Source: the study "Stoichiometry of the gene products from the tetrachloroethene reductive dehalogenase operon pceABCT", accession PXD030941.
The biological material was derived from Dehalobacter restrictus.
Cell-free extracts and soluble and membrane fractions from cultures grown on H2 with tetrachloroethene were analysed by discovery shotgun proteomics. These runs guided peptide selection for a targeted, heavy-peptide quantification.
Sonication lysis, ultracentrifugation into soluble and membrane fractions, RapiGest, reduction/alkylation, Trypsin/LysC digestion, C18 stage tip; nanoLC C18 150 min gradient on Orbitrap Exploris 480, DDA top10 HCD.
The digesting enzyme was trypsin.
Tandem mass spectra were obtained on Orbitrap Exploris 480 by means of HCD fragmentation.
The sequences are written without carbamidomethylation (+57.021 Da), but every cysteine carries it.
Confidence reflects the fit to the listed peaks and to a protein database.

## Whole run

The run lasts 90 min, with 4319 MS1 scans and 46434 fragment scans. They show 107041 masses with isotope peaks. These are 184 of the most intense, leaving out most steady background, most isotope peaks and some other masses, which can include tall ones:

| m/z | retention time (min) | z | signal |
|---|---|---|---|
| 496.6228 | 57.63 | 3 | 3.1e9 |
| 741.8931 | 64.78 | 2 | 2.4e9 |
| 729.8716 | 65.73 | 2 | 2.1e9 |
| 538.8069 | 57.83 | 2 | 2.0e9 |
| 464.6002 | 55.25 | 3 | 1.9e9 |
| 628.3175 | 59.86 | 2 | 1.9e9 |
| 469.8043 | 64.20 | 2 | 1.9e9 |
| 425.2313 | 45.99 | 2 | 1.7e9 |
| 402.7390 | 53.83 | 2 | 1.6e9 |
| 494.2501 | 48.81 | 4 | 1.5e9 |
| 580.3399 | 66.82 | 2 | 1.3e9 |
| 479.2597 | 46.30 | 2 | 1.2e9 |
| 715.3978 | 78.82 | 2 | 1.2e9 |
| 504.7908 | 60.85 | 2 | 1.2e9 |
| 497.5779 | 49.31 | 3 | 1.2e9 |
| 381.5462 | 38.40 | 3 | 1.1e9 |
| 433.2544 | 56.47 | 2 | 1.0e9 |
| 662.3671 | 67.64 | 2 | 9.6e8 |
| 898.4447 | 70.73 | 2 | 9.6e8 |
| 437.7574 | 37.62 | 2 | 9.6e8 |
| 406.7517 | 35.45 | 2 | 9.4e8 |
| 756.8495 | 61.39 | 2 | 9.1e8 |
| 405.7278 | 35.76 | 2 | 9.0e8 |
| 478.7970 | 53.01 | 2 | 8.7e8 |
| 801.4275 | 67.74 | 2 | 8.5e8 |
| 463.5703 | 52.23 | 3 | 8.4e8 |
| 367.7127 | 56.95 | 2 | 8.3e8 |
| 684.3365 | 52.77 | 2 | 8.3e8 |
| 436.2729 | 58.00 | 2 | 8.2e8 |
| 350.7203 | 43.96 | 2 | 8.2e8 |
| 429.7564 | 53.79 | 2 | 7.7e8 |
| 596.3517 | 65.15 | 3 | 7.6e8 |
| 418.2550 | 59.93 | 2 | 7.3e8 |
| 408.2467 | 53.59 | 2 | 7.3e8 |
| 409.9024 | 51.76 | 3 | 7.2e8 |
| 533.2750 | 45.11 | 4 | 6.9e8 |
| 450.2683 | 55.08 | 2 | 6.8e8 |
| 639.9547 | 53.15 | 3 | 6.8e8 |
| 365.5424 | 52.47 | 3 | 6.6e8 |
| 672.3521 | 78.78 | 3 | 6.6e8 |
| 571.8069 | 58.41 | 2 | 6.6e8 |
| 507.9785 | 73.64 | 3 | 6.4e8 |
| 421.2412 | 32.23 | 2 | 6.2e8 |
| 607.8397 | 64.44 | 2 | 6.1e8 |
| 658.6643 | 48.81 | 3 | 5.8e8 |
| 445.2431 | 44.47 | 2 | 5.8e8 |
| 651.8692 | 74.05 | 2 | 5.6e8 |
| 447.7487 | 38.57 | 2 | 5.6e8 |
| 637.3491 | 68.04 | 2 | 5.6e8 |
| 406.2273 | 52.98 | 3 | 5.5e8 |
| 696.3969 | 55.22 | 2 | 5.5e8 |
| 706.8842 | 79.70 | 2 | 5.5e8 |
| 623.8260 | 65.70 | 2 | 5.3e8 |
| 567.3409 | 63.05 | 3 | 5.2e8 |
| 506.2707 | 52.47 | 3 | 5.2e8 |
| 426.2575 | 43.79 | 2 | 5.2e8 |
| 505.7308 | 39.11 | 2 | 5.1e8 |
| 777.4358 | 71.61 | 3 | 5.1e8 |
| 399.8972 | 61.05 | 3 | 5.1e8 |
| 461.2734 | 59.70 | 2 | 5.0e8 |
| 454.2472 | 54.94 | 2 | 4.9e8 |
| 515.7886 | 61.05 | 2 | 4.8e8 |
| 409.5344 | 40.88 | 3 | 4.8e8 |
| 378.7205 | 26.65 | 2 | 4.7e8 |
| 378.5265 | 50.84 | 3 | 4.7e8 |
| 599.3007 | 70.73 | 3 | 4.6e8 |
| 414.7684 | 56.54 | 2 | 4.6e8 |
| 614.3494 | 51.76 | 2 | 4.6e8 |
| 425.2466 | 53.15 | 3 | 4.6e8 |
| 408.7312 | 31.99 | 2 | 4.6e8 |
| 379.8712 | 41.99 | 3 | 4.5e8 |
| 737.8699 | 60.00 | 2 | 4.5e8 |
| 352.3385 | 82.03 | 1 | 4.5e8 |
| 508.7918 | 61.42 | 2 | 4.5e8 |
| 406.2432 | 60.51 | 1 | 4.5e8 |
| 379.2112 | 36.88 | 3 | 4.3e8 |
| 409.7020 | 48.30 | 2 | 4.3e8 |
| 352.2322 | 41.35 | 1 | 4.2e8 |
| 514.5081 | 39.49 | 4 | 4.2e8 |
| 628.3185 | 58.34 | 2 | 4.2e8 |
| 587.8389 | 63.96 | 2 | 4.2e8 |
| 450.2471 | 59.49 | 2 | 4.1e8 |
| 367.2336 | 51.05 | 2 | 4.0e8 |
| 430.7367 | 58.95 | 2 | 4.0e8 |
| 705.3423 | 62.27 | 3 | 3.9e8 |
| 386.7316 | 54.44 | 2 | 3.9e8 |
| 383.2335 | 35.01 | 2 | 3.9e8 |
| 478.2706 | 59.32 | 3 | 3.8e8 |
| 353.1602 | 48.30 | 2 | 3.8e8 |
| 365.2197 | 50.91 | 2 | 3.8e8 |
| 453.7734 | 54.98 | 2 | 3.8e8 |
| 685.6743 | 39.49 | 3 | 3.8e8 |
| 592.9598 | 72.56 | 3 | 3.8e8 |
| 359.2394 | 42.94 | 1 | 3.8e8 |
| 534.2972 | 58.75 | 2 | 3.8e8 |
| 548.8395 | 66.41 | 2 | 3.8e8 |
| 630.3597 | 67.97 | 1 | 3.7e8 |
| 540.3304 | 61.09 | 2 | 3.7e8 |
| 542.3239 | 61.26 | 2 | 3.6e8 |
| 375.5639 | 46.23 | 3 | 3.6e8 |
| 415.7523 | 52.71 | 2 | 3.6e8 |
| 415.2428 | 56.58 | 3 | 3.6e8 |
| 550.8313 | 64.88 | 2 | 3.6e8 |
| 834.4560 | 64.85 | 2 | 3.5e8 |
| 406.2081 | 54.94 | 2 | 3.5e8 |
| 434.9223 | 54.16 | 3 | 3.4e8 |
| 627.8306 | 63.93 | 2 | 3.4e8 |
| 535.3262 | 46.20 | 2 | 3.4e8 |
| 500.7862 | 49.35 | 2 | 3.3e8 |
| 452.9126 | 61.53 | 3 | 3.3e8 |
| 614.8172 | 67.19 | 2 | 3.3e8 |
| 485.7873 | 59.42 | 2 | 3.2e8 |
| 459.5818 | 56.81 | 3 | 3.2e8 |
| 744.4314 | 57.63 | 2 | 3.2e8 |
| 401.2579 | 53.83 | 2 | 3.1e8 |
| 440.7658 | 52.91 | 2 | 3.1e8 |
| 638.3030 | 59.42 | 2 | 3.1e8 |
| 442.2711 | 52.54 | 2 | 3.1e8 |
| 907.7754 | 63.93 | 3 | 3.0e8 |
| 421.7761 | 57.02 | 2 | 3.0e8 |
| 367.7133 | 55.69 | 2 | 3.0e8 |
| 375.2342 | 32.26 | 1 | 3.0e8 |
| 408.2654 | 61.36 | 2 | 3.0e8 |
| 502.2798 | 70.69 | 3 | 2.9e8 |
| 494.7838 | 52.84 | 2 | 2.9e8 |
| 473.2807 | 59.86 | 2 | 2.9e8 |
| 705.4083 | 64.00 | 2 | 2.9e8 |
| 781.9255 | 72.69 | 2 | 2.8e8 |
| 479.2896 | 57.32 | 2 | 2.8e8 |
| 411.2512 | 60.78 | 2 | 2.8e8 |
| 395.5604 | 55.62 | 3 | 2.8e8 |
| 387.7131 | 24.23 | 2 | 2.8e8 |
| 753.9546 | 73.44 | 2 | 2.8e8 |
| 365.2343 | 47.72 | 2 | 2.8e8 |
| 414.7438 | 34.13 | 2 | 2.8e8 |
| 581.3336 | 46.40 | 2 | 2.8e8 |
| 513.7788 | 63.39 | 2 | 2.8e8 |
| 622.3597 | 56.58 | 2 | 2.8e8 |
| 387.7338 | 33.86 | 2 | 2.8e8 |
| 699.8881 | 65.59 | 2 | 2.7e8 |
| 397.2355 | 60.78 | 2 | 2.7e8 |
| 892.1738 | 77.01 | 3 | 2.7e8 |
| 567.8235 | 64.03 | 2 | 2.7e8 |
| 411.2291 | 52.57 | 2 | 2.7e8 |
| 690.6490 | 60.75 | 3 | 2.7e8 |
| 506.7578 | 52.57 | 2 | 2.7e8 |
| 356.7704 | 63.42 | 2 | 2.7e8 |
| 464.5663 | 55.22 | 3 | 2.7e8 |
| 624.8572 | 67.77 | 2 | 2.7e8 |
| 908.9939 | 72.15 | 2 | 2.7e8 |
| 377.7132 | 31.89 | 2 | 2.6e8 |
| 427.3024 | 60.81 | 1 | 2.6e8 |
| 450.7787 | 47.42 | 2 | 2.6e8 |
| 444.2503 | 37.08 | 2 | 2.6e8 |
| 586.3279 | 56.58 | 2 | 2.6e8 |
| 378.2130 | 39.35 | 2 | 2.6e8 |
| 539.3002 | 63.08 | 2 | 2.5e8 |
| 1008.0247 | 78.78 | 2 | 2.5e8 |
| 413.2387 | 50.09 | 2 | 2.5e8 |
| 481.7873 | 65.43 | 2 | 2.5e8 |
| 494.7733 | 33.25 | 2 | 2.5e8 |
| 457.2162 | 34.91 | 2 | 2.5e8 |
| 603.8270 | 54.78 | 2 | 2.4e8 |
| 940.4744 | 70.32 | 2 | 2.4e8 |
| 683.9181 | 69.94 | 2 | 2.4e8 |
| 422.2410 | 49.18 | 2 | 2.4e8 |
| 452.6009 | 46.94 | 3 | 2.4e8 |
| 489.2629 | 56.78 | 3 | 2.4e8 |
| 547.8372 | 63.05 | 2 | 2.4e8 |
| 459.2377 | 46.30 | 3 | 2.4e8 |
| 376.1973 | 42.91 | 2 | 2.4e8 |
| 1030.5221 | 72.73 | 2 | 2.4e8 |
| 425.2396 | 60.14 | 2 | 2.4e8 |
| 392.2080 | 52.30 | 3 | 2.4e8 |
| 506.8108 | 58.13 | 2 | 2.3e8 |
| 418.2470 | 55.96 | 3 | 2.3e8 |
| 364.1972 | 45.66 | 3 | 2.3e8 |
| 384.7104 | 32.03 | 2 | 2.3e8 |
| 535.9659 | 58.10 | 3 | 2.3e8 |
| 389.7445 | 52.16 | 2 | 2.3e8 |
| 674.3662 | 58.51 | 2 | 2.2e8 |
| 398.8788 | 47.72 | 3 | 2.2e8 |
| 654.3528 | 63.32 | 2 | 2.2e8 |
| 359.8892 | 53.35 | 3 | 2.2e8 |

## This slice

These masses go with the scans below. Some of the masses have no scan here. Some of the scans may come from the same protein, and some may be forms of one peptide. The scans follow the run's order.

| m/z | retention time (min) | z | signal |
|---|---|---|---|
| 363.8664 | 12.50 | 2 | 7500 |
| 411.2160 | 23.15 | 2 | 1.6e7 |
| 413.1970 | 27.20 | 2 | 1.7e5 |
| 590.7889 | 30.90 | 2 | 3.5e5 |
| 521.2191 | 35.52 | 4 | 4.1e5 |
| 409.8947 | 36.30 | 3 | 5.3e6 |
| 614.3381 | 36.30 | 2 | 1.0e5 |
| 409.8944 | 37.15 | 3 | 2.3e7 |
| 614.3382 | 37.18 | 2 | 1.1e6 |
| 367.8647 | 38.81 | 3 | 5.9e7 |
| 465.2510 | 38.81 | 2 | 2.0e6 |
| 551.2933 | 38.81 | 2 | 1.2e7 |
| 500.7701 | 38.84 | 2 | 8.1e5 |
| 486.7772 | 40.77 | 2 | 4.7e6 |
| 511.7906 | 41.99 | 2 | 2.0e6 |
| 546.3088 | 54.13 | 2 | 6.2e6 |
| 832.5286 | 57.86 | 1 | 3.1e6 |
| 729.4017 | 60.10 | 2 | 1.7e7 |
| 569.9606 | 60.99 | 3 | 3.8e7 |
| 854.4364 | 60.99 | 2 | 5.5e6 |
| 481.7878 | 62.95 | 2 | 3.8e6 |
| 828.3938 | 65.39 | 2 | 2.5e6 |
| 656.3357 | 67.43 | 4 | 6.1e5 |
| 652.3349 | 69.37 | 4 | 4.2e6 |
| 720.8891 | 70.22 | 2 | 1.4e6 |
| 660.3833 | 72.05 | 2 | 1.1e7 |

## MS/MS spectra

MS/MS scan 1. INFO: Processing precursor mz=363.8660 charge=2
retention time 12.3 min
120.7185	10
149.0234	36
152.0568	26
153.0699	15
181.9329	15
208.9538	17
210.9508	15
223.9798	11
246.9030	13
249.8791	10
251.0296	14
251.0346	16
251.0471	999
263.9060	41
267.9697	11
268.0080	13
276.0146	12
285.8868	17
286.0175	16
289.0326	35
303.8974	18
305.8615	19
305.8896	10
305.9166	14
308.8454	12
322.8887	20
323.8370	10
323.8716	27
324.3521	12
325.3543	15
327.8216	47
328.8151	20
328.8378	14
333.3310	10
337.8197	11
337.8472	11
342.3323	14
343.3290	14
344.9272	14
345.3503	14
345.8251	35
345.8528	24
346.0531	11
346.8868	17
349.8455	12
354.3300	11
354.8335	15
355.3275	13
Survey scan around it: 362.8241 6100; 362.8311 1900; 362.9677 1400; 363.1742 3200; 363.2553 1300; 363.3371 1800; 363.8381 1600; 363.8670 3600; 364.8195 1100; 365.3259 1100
What each peak is: no assignments
Match: not identified

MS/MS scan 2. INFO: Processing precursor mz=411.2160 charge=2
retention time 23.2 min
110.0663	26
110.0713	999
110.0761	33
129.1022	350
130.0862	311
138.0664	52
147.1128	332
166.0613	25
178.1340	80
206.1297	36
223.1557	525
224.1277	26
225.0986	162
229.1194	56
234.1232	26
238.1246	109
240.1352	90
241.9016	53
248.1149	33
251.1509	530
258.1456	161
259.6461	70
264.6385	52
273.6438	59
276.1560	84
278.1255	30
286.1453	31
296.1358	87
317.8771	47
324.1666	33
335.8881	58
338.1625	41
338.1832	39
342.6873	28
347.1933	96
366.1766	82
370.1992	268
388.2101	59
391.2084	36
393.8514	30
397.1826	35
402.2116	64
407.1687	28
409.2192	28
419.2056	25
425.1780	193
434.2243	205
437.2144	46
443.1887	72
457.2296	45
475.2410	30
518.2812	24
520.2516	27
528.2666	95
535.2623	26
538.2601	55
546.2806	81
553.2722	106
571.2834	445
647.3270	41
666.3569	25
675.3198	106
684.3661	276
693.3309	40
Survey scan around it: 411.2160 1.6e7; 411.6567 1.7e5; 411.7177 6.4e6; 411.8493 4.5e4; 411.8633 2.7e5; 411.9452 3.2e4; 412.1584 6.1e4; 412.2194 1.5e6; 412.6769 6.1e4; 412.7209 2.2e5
What each peak is:
  147.1128 y1 +K
  276.1560 y2 +E
  347.1933 y3 +A
  434.2243 y4 +S
  571.2834 y5 +H
  286.1453 y5^2
  684.3661 y6 +L
  342.6873 y6^2
  251.1509 b2 +HL
  388.2101 b3 +H
  475.2410 b4 +S
  238.1246 b4^2
  546.2806 b5 +A
  273.6438 b5^2
  675.3198 b6 +E
  338.1625 b6^2
  129.1022 y1-H2O
  130.0862 y1-NH3
  258.1456 y2-H2O
  553.2722 y5-H2O
  666.3569 y6-H2O
  370.1992 b3-H2O
  457.2296 b4-H2O
  229.1194 b4-H2O^2
  528.2666 b5-H2O
  264.6385 b5-H2O^2
  223.1557 a2
  518.2812 a5
  647.3270 a6
  402.2116 prec-H2O^2
  225.0986 internal HS
  278.1255 internal HSA-H2O
  296.1358 internal HSA
  338.1832 internal LHS
  409.2192 internal LHSA
  425.1780 internal HSAE
  110.0713 imm(H)
Match: HLHSAEK
Reliability: very strong
Competing matches: none
From: Probable nicotinate-nucleotide pyrophosphorylase [carboxylating] (nadC, A0A857DFC3)

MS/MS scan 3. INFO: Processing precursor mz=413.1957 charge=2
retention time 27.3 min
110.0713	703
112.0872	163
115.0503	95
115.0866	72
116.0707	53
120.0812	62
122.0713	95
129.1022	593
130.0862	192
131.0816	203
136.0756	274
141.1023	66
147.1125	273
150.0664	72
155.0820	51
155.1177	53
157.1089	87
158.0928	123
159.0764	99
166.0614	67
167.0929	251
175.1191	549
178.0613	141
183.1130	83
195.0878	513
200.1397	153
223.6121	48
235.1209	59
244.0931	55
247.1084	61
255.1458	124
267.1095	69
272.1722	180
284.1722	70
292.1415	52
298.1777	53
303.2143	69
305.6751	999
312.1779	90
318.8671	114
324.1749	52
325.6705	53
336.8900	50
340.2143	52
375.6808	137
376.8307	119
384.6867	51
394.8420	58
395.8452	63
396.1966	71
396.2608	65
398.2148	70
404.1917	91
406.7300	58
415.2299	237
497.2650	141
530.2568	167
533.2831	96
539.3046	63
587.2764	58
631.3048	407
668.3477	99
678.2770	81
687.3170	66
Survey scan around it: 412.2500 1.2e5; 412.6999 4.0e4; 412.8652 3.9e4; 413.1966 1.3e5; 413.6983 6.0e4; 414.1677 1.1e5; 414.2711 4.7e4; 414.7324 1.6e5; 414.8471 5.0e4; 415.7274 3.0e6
What each peak is: no assignments
Match: no peptide assigned

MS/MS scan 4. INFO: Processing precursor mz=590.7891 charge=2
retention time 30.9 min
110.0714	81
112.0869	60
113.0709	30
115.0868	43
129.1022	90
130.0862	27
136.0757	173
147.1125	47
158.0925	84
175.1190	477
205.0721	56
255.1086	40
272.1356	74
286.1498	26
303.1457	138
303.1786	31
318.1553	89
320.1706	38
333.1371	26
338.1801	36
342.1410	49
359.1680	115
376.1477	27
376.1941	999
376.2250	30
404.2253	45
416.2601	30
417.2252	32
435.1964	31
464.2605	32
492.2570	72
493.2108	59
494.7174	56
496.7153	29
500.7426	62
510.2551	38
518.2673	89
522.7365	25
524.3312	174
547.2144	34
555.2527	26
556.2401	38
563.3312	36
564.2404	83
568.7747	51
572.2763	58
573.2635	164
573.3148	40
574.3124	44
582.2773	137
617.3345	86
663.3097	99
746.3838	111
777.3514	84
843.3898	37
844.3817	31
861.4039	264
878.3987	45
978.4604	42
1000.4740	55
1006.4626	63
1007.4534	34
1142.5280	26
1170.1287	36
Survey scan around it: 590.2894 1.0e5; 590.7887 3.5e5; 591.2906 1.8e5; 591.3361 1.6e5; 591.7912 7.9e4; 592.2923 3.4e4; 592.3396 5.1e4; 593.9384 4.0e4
What each peak is: no assignments
Match: no reliable match

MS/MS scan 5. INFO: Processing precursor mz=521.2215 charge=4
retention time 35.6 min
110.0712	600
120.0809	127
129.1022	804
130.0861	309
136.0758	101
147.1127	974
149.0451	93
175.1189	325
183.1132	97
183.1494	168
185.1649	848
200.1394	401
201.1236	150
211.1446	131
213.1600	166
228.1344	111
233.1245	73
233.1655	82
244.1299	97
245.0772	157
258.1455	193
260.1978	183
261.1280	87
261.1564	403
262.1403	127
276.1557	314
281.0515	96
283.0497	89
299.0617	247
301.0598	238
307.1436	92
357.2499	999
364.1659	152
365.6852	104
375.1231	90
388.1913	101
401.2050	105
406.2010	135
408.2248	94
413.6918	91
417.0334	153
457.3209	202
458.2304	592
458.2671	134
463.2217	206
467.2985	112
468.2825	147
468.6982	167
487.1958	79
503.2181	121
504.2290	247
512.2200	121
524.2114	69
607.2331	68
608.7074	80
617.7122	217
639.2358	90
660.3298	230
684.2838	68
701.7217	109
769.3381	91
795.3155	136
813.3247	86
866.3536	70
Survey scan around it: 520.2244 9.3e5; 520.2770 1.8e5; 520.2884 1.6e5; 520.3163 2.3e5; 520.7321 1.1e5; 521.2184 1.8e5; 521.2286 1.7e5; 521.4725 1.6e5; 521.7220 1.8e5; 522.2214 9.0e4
What each peak is: no assignments
Match: unknown

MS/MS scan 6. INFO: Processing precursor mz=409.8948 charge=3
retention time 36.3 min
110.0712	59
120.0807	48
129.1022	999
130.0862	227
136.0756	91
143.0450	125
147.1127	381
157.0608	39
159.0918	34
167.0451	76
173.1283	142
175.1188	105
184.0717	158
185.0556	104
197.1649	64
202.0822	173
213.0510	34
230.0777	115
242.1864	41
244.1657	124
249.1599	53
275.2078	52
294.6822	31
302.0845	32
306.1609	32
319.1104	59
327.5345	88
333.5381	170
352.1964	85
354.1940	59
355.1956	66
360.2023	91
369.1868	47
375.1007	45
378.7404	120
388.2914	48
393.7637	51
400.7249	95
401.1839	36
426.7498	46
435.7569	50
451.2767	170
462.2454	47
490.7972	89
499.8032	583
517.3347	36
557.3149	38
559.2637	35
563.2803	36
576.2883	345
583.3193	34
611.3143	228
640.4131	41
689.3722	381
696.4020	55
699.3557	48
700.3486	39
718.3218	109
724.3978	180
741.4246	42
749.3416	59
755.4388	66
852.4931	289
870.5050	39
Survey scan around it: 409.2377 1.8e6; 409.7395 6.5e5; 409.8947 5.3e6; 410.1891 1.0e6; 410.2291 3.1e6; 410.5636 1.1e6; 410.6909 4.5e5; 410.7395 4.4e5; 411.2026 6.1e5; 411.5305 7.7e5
What each peak is:
  147.1127 y1 +K
  275.2078 y2 +K
  388.2914 y3 +I
  517.3347 y4 +E
  393.7637 y6^2 +RI
  451.2767 y7^2 +D
  499.8032 y8^2 +P
  333.5381 y8^3
  557.3149 y9^2 +D
  230.0777 b2 +ND
  129.1022 y1-H2O
  130.0862 y1-NH3
  490.7972 y8-H2O^2
  213.0510 b2-NH3
  202.0822 a2
  369.1868 internal PDR
  611.3143 internal PDRIE
  724.3978 internal PDRIEI
Match: NDPDRIEIKK
Reliability: very strong
Competing matches: none
From: Large ribosomal subunit protein bL33 (rpmG, A0A857DGG4)

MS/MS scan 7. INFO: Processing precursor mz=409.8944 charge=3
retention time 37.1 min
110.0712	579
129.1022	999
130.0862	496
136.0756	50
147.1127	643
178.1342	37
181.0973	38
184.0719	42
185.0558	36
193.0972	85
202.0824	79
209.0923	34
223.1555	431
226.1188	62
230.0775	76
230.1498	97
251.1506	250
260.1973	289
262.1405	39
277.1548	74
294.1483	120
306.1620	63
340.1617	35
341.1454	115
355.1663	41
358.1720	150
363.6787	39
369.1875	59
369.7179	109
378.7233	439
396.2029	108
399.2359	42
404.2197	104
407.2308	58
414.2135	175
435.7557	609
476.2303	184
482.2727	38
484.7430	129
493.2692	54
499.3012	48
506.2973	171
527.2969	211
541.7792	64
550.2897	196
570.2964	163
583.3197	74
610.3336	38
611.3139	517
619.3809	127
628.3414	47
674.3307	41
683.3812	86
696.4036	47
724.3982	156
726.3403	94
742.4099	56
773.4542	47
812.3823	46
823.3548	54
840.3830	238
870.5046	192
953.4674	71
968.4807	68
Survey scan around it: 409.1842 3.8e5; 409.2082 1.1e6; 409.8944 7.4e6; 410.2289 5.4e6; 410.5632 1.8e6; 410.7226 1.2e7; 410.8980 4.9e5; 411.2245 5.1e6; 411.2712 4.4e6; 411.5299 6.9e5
What each peak is:
  147.1127 y1 +K
  260.1973 y2 +I
  773.4542 y6
  870.5046 y7 +P
  435.7557 y7^2
  493.2692 y8^2 +D
  550.2897 y9^2 +N
  358.1720 b3 +KND
  363.6787 b6^2 +PDR
  968.4807 b8 +IE
  484.7430 b8^2
  129.1022 y1-H2O
  130.0862 y1-NH3
  541.7792 y9-NH3^2
  226.1188 b2-NH3
  340.1617 b3-H2O
  341.1454 b3-NH3
  355.1663 b6-NH3^2
  476.2303 b8-NH3^2
  404.2197 prec-NH3^3
  202.0824 internal ND-CO
  230.0775 internal ND
  369.1875 internal PDR
  399.2359 internal RIE
  482.2727 internal PDRI
  611.3139 internal PDRIE
  724.3982 internal PDRIEI
Match: KNDPDRIEIK
Reliability: very strong
Competing matches: none
From: Large ribosomal subunit protein bL33 (rpmG, A0A857DGG4)

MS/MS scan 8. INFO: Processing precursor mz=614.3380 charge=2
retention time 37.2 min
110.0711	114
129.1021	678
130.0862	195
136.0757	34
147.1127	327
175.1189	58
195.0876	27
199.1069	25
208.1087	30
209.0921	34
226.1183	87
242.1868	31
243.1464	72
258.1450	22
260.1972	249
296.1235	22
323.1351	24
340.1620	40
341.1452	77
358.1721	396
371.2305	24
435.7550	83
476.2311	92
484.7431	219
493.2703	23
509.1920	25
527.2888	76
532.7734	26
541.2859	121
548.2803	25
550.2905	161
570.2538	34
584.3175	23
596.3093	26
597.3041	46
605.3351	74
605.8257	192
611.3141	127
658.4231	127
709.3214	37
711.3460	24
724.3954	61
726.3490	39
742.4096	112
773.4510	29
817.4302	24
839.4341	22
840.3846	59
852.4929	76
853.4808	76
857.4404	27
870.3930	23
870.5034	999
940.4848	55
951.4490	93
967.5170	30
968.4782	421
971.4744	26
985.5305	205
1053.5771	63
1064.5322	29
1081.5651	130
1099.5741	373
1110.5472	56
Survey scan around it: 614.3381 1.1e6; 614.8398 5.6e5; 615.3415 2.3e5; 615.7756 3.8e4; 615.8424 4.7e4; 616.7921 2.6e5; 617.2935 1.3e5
Same neutral mass as scan 7, at another charge and at about the same time. The peaks in common include that scan's b8^2, y1, y2, y6, y7, y7^2, y8^2 and y9^2.
What each peak is:
  147.1127 y1 +K
  260.1972 y2 +I
  658.4231 y5 +RIE
  773.4510 y6 +D
  870.5034 y7 +P
  435.7550 y7^2
  985.5305 y8 +D
  493.2703 y8^2
  1099.5741 y9 +N
  550.2905 y9^2
  243.1464 b2 +KN
  358.1721 b3 +D
  570.2538 b5 +PD
  726.3490 b6 +R
  839.4341 b7 +I
  968.4782 b8 +E
  484.7431 b8^2
  1081.5651 b9 +I
  541.2859 b9^2
  129.1021 y1-H2O
  130.0862 y1-NH3
  242.1868 y2-H2O
  371.2305 y3-H2O
  852.4929 y7-H2O
  853.4808 y7-NH3
  967.5170 y8-H2O
  226.1183 b2-NH3
  340.1620 b3-H2O
  341.1452 b3-NH3
  709.3214 b6-NH3
  951.4490 b8-NH3
  476.2311 b8-NH3^2
  1064.5322 b9-NH3
  532.7734 b9-NH3^2
  940.4848 a8
  605.3351 prec-H2O^2
  605.8257 prec-NH3^2
  611.3141 internal PDRIE
  724.3954 internal PDRIEI
Match: KNDPDRIEIK
Reliability: very strong
Competing matches: none
From: Large ribosomal subunit protein bL33 (rpmG, A0A857DGG4)

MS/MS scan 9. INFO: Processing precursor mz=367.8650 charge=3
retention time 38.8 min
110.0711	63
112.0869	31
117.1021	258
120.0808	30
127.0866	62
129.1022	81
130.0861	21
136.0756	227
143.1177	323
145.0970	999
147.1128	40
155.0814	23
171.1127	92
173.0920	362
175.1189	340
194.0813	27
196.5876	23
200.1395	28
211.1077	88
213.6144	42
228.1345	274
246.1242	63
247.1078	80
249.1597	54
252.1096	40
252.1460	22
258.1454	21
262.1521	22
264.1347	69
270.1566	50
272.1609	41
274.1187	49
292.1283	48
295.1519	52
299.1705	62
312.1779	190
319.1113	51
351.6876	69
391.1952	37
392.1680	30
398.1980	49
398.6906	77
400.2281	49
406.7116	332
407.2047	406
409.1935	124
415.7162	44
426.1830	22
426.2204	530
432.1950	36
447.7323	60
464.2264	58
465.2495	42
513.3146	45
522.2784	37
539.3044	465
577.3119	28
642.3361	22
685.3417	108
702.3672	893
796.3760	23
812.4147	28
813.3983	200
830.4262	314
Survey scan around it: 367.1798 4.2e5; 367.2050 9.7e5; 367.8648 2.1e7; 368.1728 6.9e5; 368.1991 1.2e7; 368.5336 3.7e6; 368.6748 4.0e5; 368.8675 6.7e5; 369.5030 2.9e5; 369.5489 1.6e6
What each peak is:
  175.1189 y1 +R
  312.1779 y2 +H
  426.2204 y3 +N
  213.6144 y3^2
  539.3044 y4 +I
  270.1566 y4^2
  702.3672 y5 +Y
  351.6876 y5^2
  830.4262 y6 +Q
  415.7162 y6^2
  465.2495 y7^2 +V
  173.0920 b2 +TA
  272.1609 b3 +V
  295.1519 y2-NH3
  409.1935 y3-NH3
  522.2784 y4-NH3
  685.3417 y5-NH3
  813.3983 y6-NH3
  407.2047 y6-NH3^2
  155.0814 b2-H2O
  145.0970 a2
  143.1177 internal AV-CO
  171.1127 internal AV
  200.1395 internal VQ-CO
  228.1345 internal VQ
  252.1096 internal NH
  264.1347 internal QY-CO
  292.1283 internal QY
  299.1705 internal AVQ
  391.1952 internal VQY
  110.0711 imm(H)
  112.0869 imm(R-NH3)
  136.0756 imm(Y)
Match: TAVQYINHR
Reliability: very strong
Competing matches: none
From: Probable nicotinate-nucleotide pyrophosphorylase [carboxylating] (nadC, A0A857DFC3)

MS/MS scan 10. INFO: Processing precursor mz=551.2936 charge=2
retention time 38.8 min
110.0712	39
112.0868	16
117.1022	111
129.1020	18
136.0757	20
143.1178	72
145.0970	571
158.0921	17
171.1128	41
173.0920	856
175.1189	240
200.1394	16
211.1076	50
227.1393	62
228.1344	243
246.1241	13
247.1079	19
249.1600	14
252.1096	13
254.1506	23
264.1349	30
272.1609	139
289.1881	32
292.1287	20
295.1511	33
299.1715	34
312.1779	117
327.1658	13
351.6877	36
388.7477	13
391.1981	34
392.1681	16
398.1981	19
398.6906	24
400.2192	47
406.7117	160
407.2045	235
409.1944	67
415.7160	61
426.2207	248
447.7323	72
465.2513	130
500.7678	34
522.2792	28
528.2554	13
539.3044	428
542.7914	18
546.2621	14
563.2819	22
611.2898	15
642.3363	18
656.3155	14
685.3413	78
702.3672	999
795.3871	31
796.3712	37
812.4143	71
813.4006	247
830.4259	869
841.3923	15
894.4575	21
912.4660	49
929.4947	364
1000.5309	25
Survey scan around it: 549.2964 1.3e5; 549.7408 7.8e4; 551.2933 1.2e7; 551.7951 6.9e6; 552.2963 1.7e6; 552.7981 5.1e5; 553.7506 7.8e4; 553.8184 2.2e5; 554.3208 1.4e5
The same neutral mass as scan 9, at another charge and at about the same time. Shared peaks include that scan's y2, y3, y4, y5, y5^2, y6, y6^2 and y7^2.
What each peak is:
  175.1189 y1 +R
  312.1779 y2 +H
  426.2207 y3 +N
  539.3044 y4 +I
  702.3672 y5 +Y
  351.6877 y5^2
  830.4259 y6 +Q
  415.7160 y6^2
  929.4947 y7 +V
  465.2513 y7^2
  1000.5309 y8 +A
  500.7678 y8^2
  173.0920 b2 +TA
  272.1609 b3 +V
  400.2192 b4 +Q
  563.2819 b5 +Y
  158.0921 y1-NH3
  295.1511 y2-NH3
  409.1944 y3-NH3
  522.2792 y4-NH3
  685.3413 y5-NH3
  813.4006 y6-NH3
  407.2045 y6-NH3^2
  912.4660 y7-NH3
  254.1506 b3-H2O
  145.0970 a2
  143.1178 internal AV-CO
  171.1128 internal AV
  200.1394 internal VQ-CO
  228.1344 internal VQ
  252.1096 internal NH
  264.1349 internal QY-CO
  292.1287 internal QY
  299.1715 internal AVQ
  391.1981 internal VQY
  528.2554 internal YINH
  110.0712 imm(H)
  112.0868 imm(R-NH3)
  136.0757 imm(Y)
Match: TAVQYINHR
Reliability: very strong
Competing matches: none
From: Probable nicotinate-nucleotide pyrophosphorylase [carboxylating] (nadC, A0A857DFC3)

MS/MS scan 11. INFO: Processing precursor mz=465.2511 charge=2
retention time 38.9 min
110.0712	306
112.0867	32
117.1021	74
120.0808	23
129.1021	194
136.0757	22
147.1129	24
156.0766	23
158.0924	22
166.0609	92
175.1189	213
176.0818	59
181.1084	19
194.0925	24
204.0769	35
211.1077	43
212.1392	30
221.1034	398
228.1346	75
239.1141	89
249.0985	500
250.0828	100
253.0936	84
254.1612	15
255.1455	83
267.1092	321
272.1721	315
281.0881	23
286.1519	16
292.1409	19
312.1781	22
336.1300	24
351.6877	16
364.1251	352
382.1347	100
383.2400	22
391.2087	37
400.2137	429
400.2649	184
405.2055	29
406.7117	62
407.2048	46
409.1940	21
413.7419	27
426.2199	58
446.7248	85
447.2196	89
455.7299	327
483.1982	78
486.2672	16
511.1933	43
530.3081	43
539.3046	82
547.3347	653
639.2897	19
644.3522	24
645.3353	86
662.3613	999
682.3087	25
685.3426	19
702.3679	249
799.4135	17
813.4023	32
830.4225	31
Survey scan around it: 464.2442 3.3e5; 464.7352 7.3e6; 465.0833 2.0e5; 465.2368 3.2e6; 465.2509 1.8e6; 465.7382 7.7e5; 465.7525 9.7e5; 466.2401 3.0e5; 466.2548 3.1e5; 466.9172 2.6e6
Against scan 10, this peptide measures about 172.08 Da lighter. The two peak together, so the shorter may have broken off the longer in the ion source. Recurring here: that scan's y1, y2, y3, y4, y5, y5^2 and y6. Shifted by that mass: that scan's b4 to 228.1346 (b2 here).
What each peak is:
  175.1189 y1 +R
  312.1781 y2 +H
  426.2199 y3 +N
  539.3046 y4 +I
  702.3679 y5 +Y
  351.6877 y5^2
  830.4225 y6 +Q
  228.1346 b2 +VQ
  158.0924 y1-NH3
  409.1940 y3-NH3
  685.3426 y5-NH3
  813.4023 y6-NH3
  407.2048 y6-NH3^2
  211.1077 b2-NH3
  486.2672 b4-H2O
  110.0712 imm(H)
  112.0867 imm(R-NH3)
  136.0757 imm(Y)
Match: VQYINHR
Reliability: very strong
Competing matches: none
From: Probable nicotinate-nucleotide pyrophosphorylase [carboxylating] (nadC, A0A857DFC3)

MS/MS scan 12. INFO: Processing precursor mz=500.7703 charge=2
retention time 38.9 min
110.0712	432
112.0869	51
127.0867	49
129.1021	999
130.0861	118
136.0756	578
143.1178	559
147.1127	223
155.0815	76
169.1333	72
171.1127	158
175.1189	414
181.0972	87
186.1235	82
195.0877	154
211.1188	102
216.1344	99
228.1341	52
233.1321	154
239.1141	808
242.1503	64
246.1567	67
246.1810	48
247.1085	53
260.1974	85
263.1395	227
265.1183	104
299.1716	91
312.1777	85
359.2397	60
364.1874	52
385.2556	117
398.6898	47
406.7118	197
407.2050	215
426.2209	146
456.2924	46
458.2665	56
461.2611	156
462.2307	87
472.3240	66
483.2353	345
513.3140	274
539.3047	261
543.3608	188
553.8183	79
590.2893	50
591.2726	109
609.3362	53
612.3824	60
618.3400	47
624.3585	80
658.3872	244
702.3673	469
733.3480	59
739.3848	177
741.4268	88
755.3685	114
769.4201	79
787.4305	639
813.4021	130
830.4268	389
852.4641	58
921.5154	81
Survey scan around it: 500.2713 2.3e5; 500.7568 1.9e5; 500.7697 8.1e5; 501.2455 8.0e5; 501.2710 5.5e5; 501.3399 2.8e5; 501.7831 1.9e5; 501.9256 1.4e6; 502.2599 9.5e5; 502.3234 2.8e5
Compared with scan 11, this peptide measures about 71.04 Da heavier. Recurring here: scan 11's y1, y2, y3, y4, y5 and y6. Shifted by that mass: that scan's b2 to 299.1716 (b3 here).
What each peak is:
  175.1189 y1 +R
  312.1777 y2 +H
  426.2209 y3 +N
  539.3047 y4 +I
  702.3673 y5 +Y
  830.4268 y6 +Q
  171.1127 b2 +AV
  299.1716 b3 +Q
  462.2307 b4 +Y
  813.4021 y6-NH3
  407.2050 y6-NH3^2
  143.1178 a2
  110.0712 imm(H)
  112.0869 imm(R-NH3)
  136.0756 imm(Y)
Match: AVQYINHR
Reliability: very strong
Competing matches: none
From: Probable nicotinate-nucleotide pyrophosphorylase [carboxylating] (nadC, A0A857DFC3)

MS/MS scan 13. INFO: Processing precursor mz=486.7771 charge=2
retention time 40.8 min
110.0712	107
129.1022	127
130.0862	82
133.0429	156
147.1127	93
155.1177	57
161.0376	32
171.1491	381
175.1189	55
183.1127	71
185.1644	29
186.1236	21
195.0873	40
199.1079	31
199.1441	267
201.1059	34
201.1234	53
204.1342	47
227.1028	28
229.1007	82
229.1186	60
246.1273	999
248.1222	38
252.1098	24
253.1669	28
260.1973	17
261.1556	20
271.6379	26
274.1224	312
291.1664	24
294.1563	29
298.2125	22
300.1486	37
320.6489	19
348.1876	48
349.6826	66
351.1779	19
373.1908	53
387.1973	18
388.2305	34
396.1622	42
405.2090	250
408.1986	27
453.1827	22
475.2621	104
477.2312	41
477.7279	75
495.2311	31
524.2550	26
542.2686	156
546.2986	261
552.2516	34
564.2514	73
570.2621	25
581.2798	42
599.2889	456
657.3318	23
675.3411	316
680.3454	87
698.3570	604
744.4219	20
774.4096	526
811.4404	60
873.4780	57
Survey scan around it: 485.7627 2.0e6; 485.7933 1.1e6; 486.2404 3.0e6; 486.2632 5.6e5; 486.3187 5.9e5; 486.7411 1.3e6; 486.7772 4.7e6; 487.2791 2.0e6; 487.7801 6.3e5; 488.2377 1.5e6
What each peak is:
  175.1189 y1 +R
  388.2305 y4 +GGV
  475.2621 y5 +S
  546.2986 y6 +A
  675.3411 y7 +E
  774.4096 y8 +V
  873.4780 y9 +V
  199.1441 b2 +VV
  298.2125 b3 +V
  657.3318 y7-H2O
  171.1491 a2
Match: VVVEASGGVR
Reliability: very strong
Competing matches: none
From: Probable nicotinate-nucleotide pyrophosphorylase [carboxylating] (nadC, A0A857DFC3)

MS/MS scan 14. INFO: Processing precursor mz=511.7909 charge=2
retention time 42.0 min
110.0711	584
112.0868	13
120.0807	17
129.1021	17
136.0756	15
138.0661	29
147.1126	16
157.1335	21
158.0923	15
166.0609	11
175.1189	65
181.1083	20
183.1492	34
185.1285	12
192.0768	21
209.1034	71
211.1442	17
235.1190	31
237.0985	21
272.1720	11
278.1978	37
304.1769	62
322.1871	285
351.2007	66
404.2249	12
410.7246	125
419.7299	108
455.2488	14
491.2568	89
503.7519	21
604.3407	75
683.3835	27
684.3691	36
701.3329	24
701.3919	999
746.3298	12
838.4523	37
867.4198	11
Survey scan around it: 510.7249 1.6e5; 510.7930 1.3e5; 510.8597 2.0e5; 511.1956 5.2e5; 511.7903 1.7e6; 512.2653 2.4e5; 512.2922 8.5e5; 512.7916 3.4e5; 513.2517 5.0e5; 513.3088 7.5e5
What each peak is:
  175.1189 y1 +R
  404.2249 y4 +SAA
  491.2568 y5 +S
  604.3407 y6 +I
  701.3919 y7 +P
  351.2007 y7^2
  838.4523 y8 +H
  419.7299 y8^2
  455.2488 y9^2 +A
  185.1285 b2 +IA
  322.1871 b3 +H
  158.0923 y1-NH3
  683.3835 y7-H2O
  684.3691 y7-NH3
  410.7246 y8-H2O^2
  304.1769 b3-H2O
  157.1335 a2
  181.1083 internal AH-CO
  183.1492 internal PI-CO
  209.1034 internal AH
  211.1442 internal PI
  235.1190 internal HP
  110.0711 imm(H)
  112.0868 imm(R-NH3)
Match: IAHPISSAAR
Reliability: very strong
Competing matches: none

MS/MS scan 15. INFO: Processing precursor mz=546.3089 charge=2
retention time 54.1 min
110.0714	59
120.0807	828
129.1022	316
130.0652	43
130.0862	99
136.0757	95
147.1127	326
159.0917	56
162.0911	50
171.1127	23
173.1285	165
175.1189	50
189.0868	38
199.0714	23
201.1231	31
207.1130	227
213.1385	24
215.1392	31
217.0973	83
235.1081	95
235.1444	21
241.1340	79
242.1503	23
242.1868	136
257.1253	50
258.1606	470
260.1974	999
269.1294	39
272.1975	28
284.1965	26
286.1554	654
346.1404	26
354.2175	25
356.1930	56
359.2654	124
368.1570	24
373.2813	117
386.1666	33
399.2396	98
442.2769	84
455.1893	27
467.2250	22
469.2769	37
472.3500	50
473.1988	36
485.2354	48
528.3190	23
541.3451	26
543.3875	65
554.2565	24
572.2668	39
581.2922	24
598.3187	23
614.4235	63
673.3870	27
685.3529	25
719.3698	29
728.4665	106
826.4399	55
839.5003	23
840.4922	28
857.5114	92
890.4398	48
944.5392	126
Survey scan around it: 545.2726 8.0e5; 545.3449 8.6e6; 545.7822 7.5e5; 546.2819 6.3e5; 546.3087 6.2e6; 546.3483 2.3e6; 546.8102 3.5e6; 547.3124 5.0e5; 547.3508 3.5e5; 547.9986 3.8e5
What each peak is:
  147.1127 y1 +K
  260.1974 y2 +I
  373.2813 y3 +I
  472.3500 y4 +V
  543.3875 y5 +A
  272.1975 y5^2
  614.4235 y6 +A
  728.4665 y7 +N
  857.5114 y8 +E
  944.5392 y9 +S
  235.1081 b2 +FS
  129.1022 y1-H2O
  130.0862 y1-NH3
  242.1868 y2-H2O
  839.5003 y8-H2O
  217.0973 b2-H2O
  346.1404 b3-H2O
  207.1130 a2
  171.1127 internal AV
  242.1503 internal AAV
  257.1253 internal NAA
  284.1965 internal AVI
  356.1930 internal NAAV
  386.1666 internal ENAA
  120.0807 imm(F)
Match: FSENAAVIIK
Reliability: very strong
Competing matches: none
From: Large ribosomal subunit protein uL14 (rplN, A0A857DFR6)

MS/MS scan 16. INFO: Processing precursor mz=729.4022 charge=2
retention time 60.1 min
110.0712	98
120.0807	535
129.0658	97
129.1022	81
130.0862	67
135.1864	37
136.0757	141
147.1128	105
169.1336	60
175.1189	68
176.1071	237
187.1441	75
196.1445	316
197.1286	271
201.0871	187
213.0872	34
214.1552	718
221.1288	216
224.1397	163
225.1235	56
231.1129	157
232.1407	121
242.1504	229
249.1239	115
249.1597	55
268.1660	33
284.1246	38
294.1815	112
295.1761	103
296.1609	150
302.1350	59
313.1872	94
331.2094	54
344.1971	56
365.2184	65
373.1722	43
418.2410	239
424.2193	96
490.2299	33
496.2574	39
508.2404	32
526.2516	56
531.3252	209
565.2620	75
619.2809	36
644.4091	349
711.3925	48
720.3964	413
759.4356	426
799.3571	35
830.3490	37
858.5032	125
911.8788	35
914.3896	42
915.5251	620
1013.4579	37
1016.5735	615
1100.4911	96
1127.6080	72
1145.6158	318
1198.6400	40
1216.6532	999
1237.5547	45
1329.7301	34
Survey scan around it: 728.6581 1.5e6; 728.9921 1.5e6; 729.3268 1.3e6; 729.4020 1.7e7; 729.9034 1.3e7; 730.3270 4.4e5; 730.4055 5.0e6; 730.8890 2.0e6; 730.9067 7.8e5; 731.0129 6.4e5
What each peak is:
  175.1189 y1 +R
  232.1407 y2 +G
  331.2094 y3 +V
  418.2410 y4 +S
  531.3252 y5 +I
  644.4091 y6 +I
  759.4356 y7 +D
  858.5032 y8 +V
  915.5251 y9 +G
  1016.5735 y10 +T
  1145.6158 y11 +E
  1216.6532 y12 +A
  1329.7301 y13 +I
  242.1504 b2 +QI
  313.1872 b3 +A
  1198.6400 y12-H2O
  224.1397 b2-H2O
  225.1235 b2-NH3
  295.1761 b3-H2O
  296.1609 b3-NH3
  424.2193 b4-H2O
  526.2516 b5-NH3
  214.1552 a2
  720.3964 prec-H2O^2
  201.0871 internal AE
  284.1246 internal AET-H2O
  302.1350 internal AET
  373.1722 internal TGVD
Match: QIAETGVDIISVGR
Reliability: very strong
Competing matches: none
From: Probable nicotinate-nucleotide pyrophosphorylase [carboxylating] (nadC, A0A857DFC3)
Likely interfering peptide: FTLYDGSYHSVDSSEMAFK, charge 3, m/z 728.66; its peaks: y1 147.1128, b2 249.1239, y2 294.1815, y3 365.2184, y4 496.2574, y8 914.3896, y9 1013.4579, y10 1100.4911, y11 1237.5547

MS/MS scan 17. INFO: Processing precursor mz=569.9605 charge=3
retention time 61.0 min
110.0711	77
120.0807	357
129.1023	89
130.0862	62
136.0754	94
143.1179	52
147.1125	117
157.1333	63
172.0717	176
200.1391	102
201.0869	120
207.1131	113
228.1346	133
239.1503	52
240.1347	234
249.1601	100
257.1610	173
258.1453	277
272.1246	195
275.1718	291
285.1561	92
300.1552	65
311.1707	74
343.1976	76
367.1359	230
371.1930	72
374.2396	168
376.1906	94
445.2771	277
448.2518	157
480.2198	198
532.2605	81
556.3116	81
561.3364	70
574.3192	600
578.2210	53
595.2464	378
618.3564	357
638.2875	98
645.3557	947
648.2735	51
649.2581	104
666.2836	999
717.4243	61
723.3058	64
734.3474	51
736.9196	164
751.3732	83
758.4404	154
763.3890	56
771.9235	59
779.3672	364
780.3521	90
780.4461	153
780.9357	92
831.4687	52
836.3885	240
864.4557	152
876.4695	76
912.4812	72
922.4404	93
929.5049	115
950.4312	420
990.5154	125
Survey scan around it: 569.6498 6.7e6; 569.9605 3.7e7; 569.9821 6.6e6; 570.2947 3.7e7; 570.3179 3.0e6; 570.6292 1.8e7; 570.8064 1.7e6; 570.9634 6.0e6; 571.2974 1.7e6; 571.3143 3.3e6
What each peak is:
  147.1125 y1 +K
  275.1718 y2 +Q
  374.2396 y3 +V
  445.2771 y4 +A
  574.3192 y5 +E
  645.3557 y6 +A
  758.4404 y7 +L
  929.5049 y9 +GN
  367.1359 b3 +DNH
  480.2198 b4 +L
  595.2464 b5 +D
  666.2836 b6 +A
  779.3672 b7 +I
  836.3885 b8 +G
  950.4312 b9 +N
  532.2605 b10^2 +L
  129.1023 y1-H2O
  130.0862 y1-NH3
  257.1610 y2-H2O
  258.1453 y2-NH3
  556.3116 y5-H2O
  912.4812 y9-NH3
  578.2210 b5-NH3
  648.2735 b6-H2O
  649.2581 b6-NH3
  638.2875 a6
  751.3732 a7
  922.4404 a9
  172.0717 internal GN
  200.1391 internal NL-CO
  201.0869 internal AE
  228.1346 internal NL
  272.1246 internal AEA
  285.1561 internal IGN
  300.1552 internal LDA
  371.1930 internal AEAV
  110.0711 imm(H)
Match: DNHLDAIGNLAEAVQK
Reliability: very strong
Competing matches: none
From: Probable nicotinate-nucleotide pyrophosphorylase [carboxylating] (nadC, A0A857DFC3)

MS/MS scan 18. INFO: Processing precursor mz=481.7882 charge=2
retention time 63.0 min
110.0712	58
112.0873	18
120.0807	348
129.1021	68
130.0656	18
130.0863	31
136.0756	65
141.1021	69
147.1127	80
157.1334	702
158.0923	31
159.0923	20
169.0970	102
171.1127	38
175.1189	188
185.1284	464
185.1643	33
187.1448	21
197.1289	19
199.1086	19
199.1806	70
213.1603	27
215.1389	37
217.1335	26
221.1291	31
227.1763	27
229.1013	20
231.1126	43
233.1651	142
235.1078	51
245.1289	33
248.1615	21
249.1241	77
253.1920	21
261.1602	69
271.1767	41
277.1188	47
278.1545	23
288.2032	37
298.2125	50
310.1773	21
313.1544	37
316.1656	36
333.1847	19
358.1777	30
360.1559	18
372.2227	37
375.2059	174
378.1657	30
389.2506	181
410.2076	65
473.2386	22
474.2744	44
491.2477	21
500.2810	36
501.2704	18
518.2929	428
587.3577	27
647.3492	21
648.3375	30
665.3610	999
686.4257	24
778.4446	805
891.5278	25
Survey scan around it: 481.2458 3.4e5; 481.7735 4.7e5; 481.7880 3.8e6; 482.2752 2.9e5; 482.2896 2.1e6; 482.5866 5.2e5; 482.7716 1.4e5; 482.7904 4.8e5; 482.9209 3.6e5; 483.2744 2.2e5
What each peak is:
  175.1189 y1 +R
  288.2032 y2 +I
  389.2506 y3 +T
  518.2929 y4 +E
  665.3610 y5 +F
  333.1847 y5^2
  778.4446 y6 +L
  891.5278 y7 +L
  185.1284 b2 +AL
  298.2125 b3 +L
  158.0923 y1-NH3
  271.1767 y2-NH3
  372.2227 y3-NH3
  500.2810 y4-H2O
  501.2704 y4-NH3
  647.3492 y5-H2O
  648.3375 y5-NH3
  157.1334 a2
  187.1448 internal TI-CO
  197.1289 internal TI-H2O
  199.1806 internal LL-CO
  215.1389 internal TI
  227.1763 internal LL
  233.1651 internal LF-CO
  249.1241 internal FE-CO
  261.1602 internal LF
  277.1188 internal FE
  360.1559 internal FET-H2O
  378.1657 internal FET
  491.2477 internal LFET
  112.0873 imm(R-NH3)
  120.0807 imm(F)
Match: ALLFETIR
Reliability: very strong
Competing matches: none
From: Isoprenyl transferase (GQ588_05850, A0A857DJ46)

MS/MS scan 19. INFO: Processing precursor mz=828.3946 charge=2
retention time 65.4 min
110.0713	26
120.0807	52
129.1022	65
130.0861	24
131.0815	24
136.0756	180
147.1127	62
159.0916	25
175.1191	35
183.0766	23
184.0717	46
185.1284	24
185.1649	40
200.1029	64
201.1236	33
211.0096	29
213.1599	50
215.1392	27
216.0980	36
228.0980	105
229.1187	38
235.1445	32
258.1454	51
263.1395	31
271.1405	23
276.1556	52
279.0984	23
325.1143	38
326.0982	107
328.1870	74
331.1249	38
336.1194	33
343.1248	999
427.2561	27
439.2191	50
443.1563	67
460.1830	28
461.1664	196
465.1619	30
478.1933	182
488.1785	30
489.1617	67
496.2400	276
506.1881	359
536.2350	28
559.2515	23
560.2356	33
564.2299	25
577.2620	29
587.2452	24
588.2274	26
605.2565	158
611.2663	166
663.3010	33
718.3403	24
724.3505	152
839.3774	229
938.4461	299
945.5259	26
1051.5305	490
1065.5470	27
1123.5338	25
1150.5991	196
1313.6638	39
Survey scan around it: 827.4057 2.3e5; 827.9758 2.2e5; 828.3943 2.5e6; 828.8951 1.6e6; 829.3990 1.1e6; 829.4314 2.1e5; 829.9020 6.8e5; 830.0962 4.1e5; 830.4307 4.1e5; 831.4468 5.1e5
What each peak is: no assignments
Match: none found

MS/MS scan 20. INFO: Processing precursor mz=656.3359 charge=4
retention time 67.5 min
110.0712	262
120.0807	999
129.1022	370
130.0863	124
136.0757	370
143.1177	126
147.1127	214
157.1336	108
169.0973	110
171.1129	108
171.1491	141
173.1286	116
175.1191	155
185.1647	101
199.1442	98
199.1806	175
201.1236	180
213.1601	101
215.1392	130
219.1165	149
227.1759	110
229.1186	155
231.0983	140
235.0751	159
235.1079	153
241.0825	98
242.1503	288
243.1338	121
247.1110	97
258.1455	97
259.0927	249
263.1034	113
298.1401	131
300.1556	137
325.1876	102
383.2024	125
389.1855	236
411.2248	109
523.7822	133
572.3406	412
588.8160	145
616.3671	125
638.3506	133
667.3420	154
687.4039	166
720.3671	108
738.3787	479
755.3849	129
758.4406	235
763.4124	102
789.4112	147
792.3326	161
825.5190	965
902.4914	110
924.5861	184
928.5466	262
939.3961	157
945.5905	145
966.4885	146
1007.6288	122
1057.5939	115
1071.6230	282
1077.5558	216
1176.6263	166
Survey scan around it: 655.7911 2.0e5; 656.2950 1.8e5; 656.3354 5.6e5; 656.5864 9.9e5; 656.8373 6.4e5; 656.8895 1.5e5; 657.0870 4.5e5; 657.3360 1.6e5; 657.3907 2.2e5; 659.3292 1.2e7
What each peak is:
  147.1127 y1 +K
  572.3406 y5
  1077.5558 y9
  1176.6263 y10 +V
  588.8160 y10^2
  638.3506 y11^2 +V
  755.3849 y13^2 +SM[Oxidation]
  215.1392 b2 +LT
  667.3420 b6
  738.3787 b7 +A
  966.4885 b9 +ID
  129.1022 y1-H2O
  130.0863 y1-NH3
  258.1455 y2-NH3
  720.3671 b7-H2O
  300.1556 internal VEA
  110.0712 imm(H)
  120.0807 imm(F)
Match: LTHSVEAIDFSM[Oxidation]VVDDFKPSIQK
Reliability: strong
Competing matches: none
From: Probable nicotinate-nucleotide pyrophosphorylase [carboxylating] (nadC, A0A857DFC3)

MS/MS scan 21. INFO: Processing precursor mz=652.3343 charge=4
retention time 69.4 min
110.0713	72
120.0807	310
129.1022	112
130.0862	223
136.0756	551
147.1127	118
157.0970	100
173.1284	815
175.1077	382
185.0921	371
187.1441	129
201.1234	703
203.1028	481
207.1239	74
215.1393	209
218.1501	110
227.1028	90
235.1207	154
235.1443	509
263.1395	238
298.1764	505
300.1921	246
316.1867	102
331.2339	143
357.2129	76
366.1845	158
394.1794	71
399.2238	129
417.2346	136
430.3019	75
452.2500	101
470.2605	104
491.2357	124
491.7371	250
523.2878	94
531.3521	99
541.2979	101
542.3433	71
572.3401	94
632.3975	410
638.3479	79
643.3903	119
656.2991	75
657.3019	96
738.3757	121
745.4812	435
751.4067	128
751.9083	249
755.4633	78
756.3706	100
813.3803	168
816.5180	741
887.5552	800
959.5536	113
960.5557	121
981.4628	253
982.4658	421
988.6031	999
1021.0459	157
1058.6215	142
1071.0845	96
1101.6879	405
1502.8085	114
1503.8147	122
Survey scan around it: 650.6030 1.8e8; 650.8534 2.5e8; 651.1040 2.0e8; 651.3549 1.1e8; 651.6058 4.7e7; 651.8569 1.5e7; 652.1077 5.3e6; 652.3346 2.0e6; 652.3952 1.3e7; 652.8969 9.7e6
Against scan 20, this peptide measures about 16.01 Da lighter. The peaks in common include that scan's b2, b7, y1, y5 and y11^2.
What each peak is:
  147.1127 y1 +K
  572.3401 y5
  638.3479 y11^2
  215.1393 b2 +LT
  738.3757 b7
  129.1022 y1-H2O
  130.0862 y1-NH3
  417.2346 b8-H2O^2
  756.3706 b14-H2O^2
  187.1441 a2
  110.0713 imm(H)
  120.0807 imm(F)
Match: LTHSVEAIDFSMVVDDFKPSIQK
Reliability: weak
Competing matches: none
From: Probable nicotinate-nucleotide pyrophosphorylase [carboxylating] (nadC, A0A857DFC3), if the peptide is right

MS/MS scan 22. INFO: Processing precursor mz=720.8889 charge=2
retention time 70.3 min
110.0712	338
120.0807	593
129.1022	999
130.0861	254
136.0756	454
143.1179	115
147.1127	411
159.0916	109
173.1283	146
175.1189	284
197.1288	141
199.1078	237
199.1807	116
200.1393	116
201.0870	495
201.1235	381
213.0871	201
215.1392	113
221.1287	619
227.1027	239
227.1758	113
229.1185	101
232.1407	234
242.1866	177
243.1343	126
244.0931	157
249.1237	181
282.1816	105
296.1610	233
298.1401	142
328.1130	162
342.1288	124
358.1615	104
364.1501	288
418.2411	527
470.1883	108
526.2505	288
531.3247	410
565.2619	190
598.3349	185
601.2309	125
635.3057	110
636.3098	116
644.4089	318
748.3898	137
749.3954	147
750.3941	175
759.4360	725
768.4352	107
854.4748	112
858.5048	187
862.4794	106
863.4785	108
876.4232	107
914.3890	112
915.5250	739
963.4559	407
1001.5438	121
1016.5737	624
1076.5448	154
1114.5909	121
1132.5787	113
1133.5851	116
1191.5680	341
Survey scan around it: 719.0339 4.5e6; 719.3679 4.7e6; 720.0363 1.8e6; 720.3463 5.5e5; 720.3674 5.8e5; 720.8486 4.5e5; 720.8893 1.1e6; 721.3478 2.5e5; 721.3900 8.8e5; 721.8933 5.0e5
Compared with scan 16, the neutral mass is about 17.03 Da lighter. The peaks in common include scan 16's y2, y4, y5, y6, y7, y8, y9 and y10. Moved by the same mass: that scan's b3 to 296.1610.
What each peak is:
  175.1189 y1 +R
  232.1407 y2 +G
  418.2411 y4 +SV
  531.3247 y5 +I
  644.4089 y6 +I
  759.4360 y7 +D
  858.5048 y8 +V
  915.5250 y9 +G
  1016.5737 y10 +T
  296.1610 b3 +[Gln->pyro-Glu]-QIA
  526.2505 b5 +ET
  565.2619 b6-H2O
  197.1288 a2
Match: [Gln->pyro-Glu]-QIAETGVDIISVGR
Reliability: very strong
Competing matches: none
From: Probable nicotinate-nucleotide pyrophosphorylase [carboxylating] (nadC, A0A857DFC3)

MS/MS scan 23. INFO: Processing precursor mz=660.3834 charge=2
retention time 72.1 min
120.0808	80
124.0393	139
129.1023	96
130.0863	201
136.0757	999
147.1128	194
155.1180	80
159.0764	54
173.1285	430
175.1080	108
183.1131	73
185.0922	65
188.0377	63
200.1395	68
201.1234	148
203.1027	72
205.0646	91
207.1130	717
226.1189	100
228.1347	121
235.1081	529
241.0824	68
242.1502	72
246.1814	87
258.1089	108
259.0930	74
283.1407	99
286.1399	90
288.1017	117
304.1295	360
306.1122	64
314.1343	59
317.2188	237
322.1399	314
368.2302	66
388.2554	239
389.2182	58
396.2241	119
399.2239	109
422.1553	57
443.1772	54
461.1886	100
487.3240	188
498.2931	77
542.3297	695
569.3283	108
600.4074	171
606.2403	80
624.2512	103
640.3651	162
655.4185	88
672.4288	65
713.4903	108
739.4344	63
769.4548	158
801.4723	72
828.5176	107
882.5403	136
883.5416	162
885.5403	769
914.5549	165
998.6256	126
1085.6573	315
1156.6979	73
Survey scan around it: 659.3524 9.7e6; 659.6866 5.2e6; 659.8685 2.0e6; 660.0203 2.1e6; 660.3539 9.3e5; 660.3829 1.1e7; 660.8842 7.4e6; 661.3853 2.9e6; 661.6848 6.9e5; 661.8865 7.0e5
What each peak is:
  147.1128 y1 +K
  246.1814 y2 +V
  317.2188 y3 +A
  388.2554 y4 +A
  487.3240 y5 +V
  600.4074 y6 +I
  713.4903 y7 +I
  828.5176 y8 +D
  885.5403 y9 +G
  998.6256 y10 +I
  1085.6573 y11 +S
  1156.6979 y12 +A
  235.1081 b2 +YA
  322.1399 b3 +S
  129.1023 y1-H2O
  130.0863 y1-NH3
  304.1295 b3-H2O
  207.1130 a2
  159.0764 internal AS
  173.1285 internal SI-CO
  183.1131 internal SI-H2O
  201.1234 internal SI
  242.1502 internal VAA
  286.1399 internal IGD
  399.2239 internal IGDI
  136.0757 imm(Y)
Match: YASIGDIIVAAVK
Reliability: very strong
Competing matches: none
From: Large ribosomal subunit protein uL14 (rplN, A0A857DFR6)
Likely interfering peptide: TTEEYIQEVLNIPQGLK, charge 3, m/z 659.02; its peaks: b2 203.1027, b4 461.1886, y5 542.3297, b5 624.2512, y6 655.4185, y7 769.4548, y8 882.5403

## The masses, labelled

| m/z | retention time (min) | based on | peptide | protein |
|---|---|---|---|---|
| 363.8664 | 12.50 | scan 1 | not assigned | - |
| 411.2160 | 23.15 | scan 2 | HLHSAEK | nadC |
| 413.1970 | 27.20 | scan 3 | not assigned | - |
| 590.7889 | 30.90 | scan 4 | not assigned | - |
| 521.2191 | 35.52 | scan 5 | not assigned | - |
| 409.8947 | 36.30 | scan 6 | NDPDRIEIKK | rpmG |
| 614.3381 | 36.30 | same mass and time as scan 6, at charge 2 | NDPDRIEIKK | rpmG |
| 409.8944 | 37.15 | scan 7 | KNDPDRIEIK | rpmG |
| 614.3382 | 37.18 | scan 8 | KNDPDRIEIK | rpmG |
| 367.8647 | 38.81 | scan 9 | TAVQYINHR | nadC |
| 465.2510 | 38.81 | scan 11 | VQYINHR | nadC |
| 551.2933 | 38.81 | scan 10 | TAVQYINHR | nadC |
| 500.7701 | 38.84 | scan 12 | AVQYINHR | nadC |
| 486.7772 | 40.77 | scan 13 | VVVEASGGVR | nadC |
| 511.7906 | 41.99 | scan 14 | IAHPISSAAR | - |
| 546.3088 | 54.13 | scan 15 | FSENAAVIIK | rplN |
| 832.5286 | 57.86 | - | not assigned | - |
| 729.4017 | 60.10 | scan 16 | QIAETGVDIISVGR | nadC |
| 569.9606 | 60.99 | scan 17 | DNHLDAIGNLAEAVQK | nadC |
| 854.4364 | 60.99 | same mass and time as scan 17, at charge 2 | DNHLDAIGNLAEAVQK | nadC |
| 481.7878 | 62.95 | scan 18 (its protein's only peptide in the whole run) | ALLFETIR | Isoprenyl transferase (A0A857DJ46) (rests on one peptide) |
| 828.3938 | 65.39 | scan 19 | not assigned | - |
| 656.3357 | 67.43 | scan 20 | LTHSVEAIDFSM[Oxidation]VVDDFKPSIQK | nadC |
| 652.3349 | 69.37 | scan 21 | LTHSVEAIDFSMVVDDFKPSIQK (uncertain) | nadC, if the peptide is right |
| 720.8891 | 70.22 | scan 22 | [Gln->pyro-Glu]-QIAETGVDIISVGR | nadC |
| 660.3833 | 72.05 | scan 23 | YASIGDIIVAAVK | rplN |

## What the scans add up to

- Scans 2, 9, 10, 11, 12, 13, 16, 17, 20 and 22: 8 peptides of Probable nicotinate-nucleotide pyrophosphorylase [carboxylating] (nadC, A0A857DFC3). These scans cover residues 165-180, 224-242 and 248-291 of its 292 residues. Scan 21 may belong here too.
- Scans 6, 7 and 8: 2 peptides of Large ribosomal subunit protein bL33 (rpmG, A0A857DGG4). These scans cover residues 24-34 of its 49 residues.
- Scans 15 and 23: 2 peptides of Large ribosomal subunit protein uL14 (rplN, A0A857DFR6). These scans cover residues 32-44 and 79-88 of its 122 residues.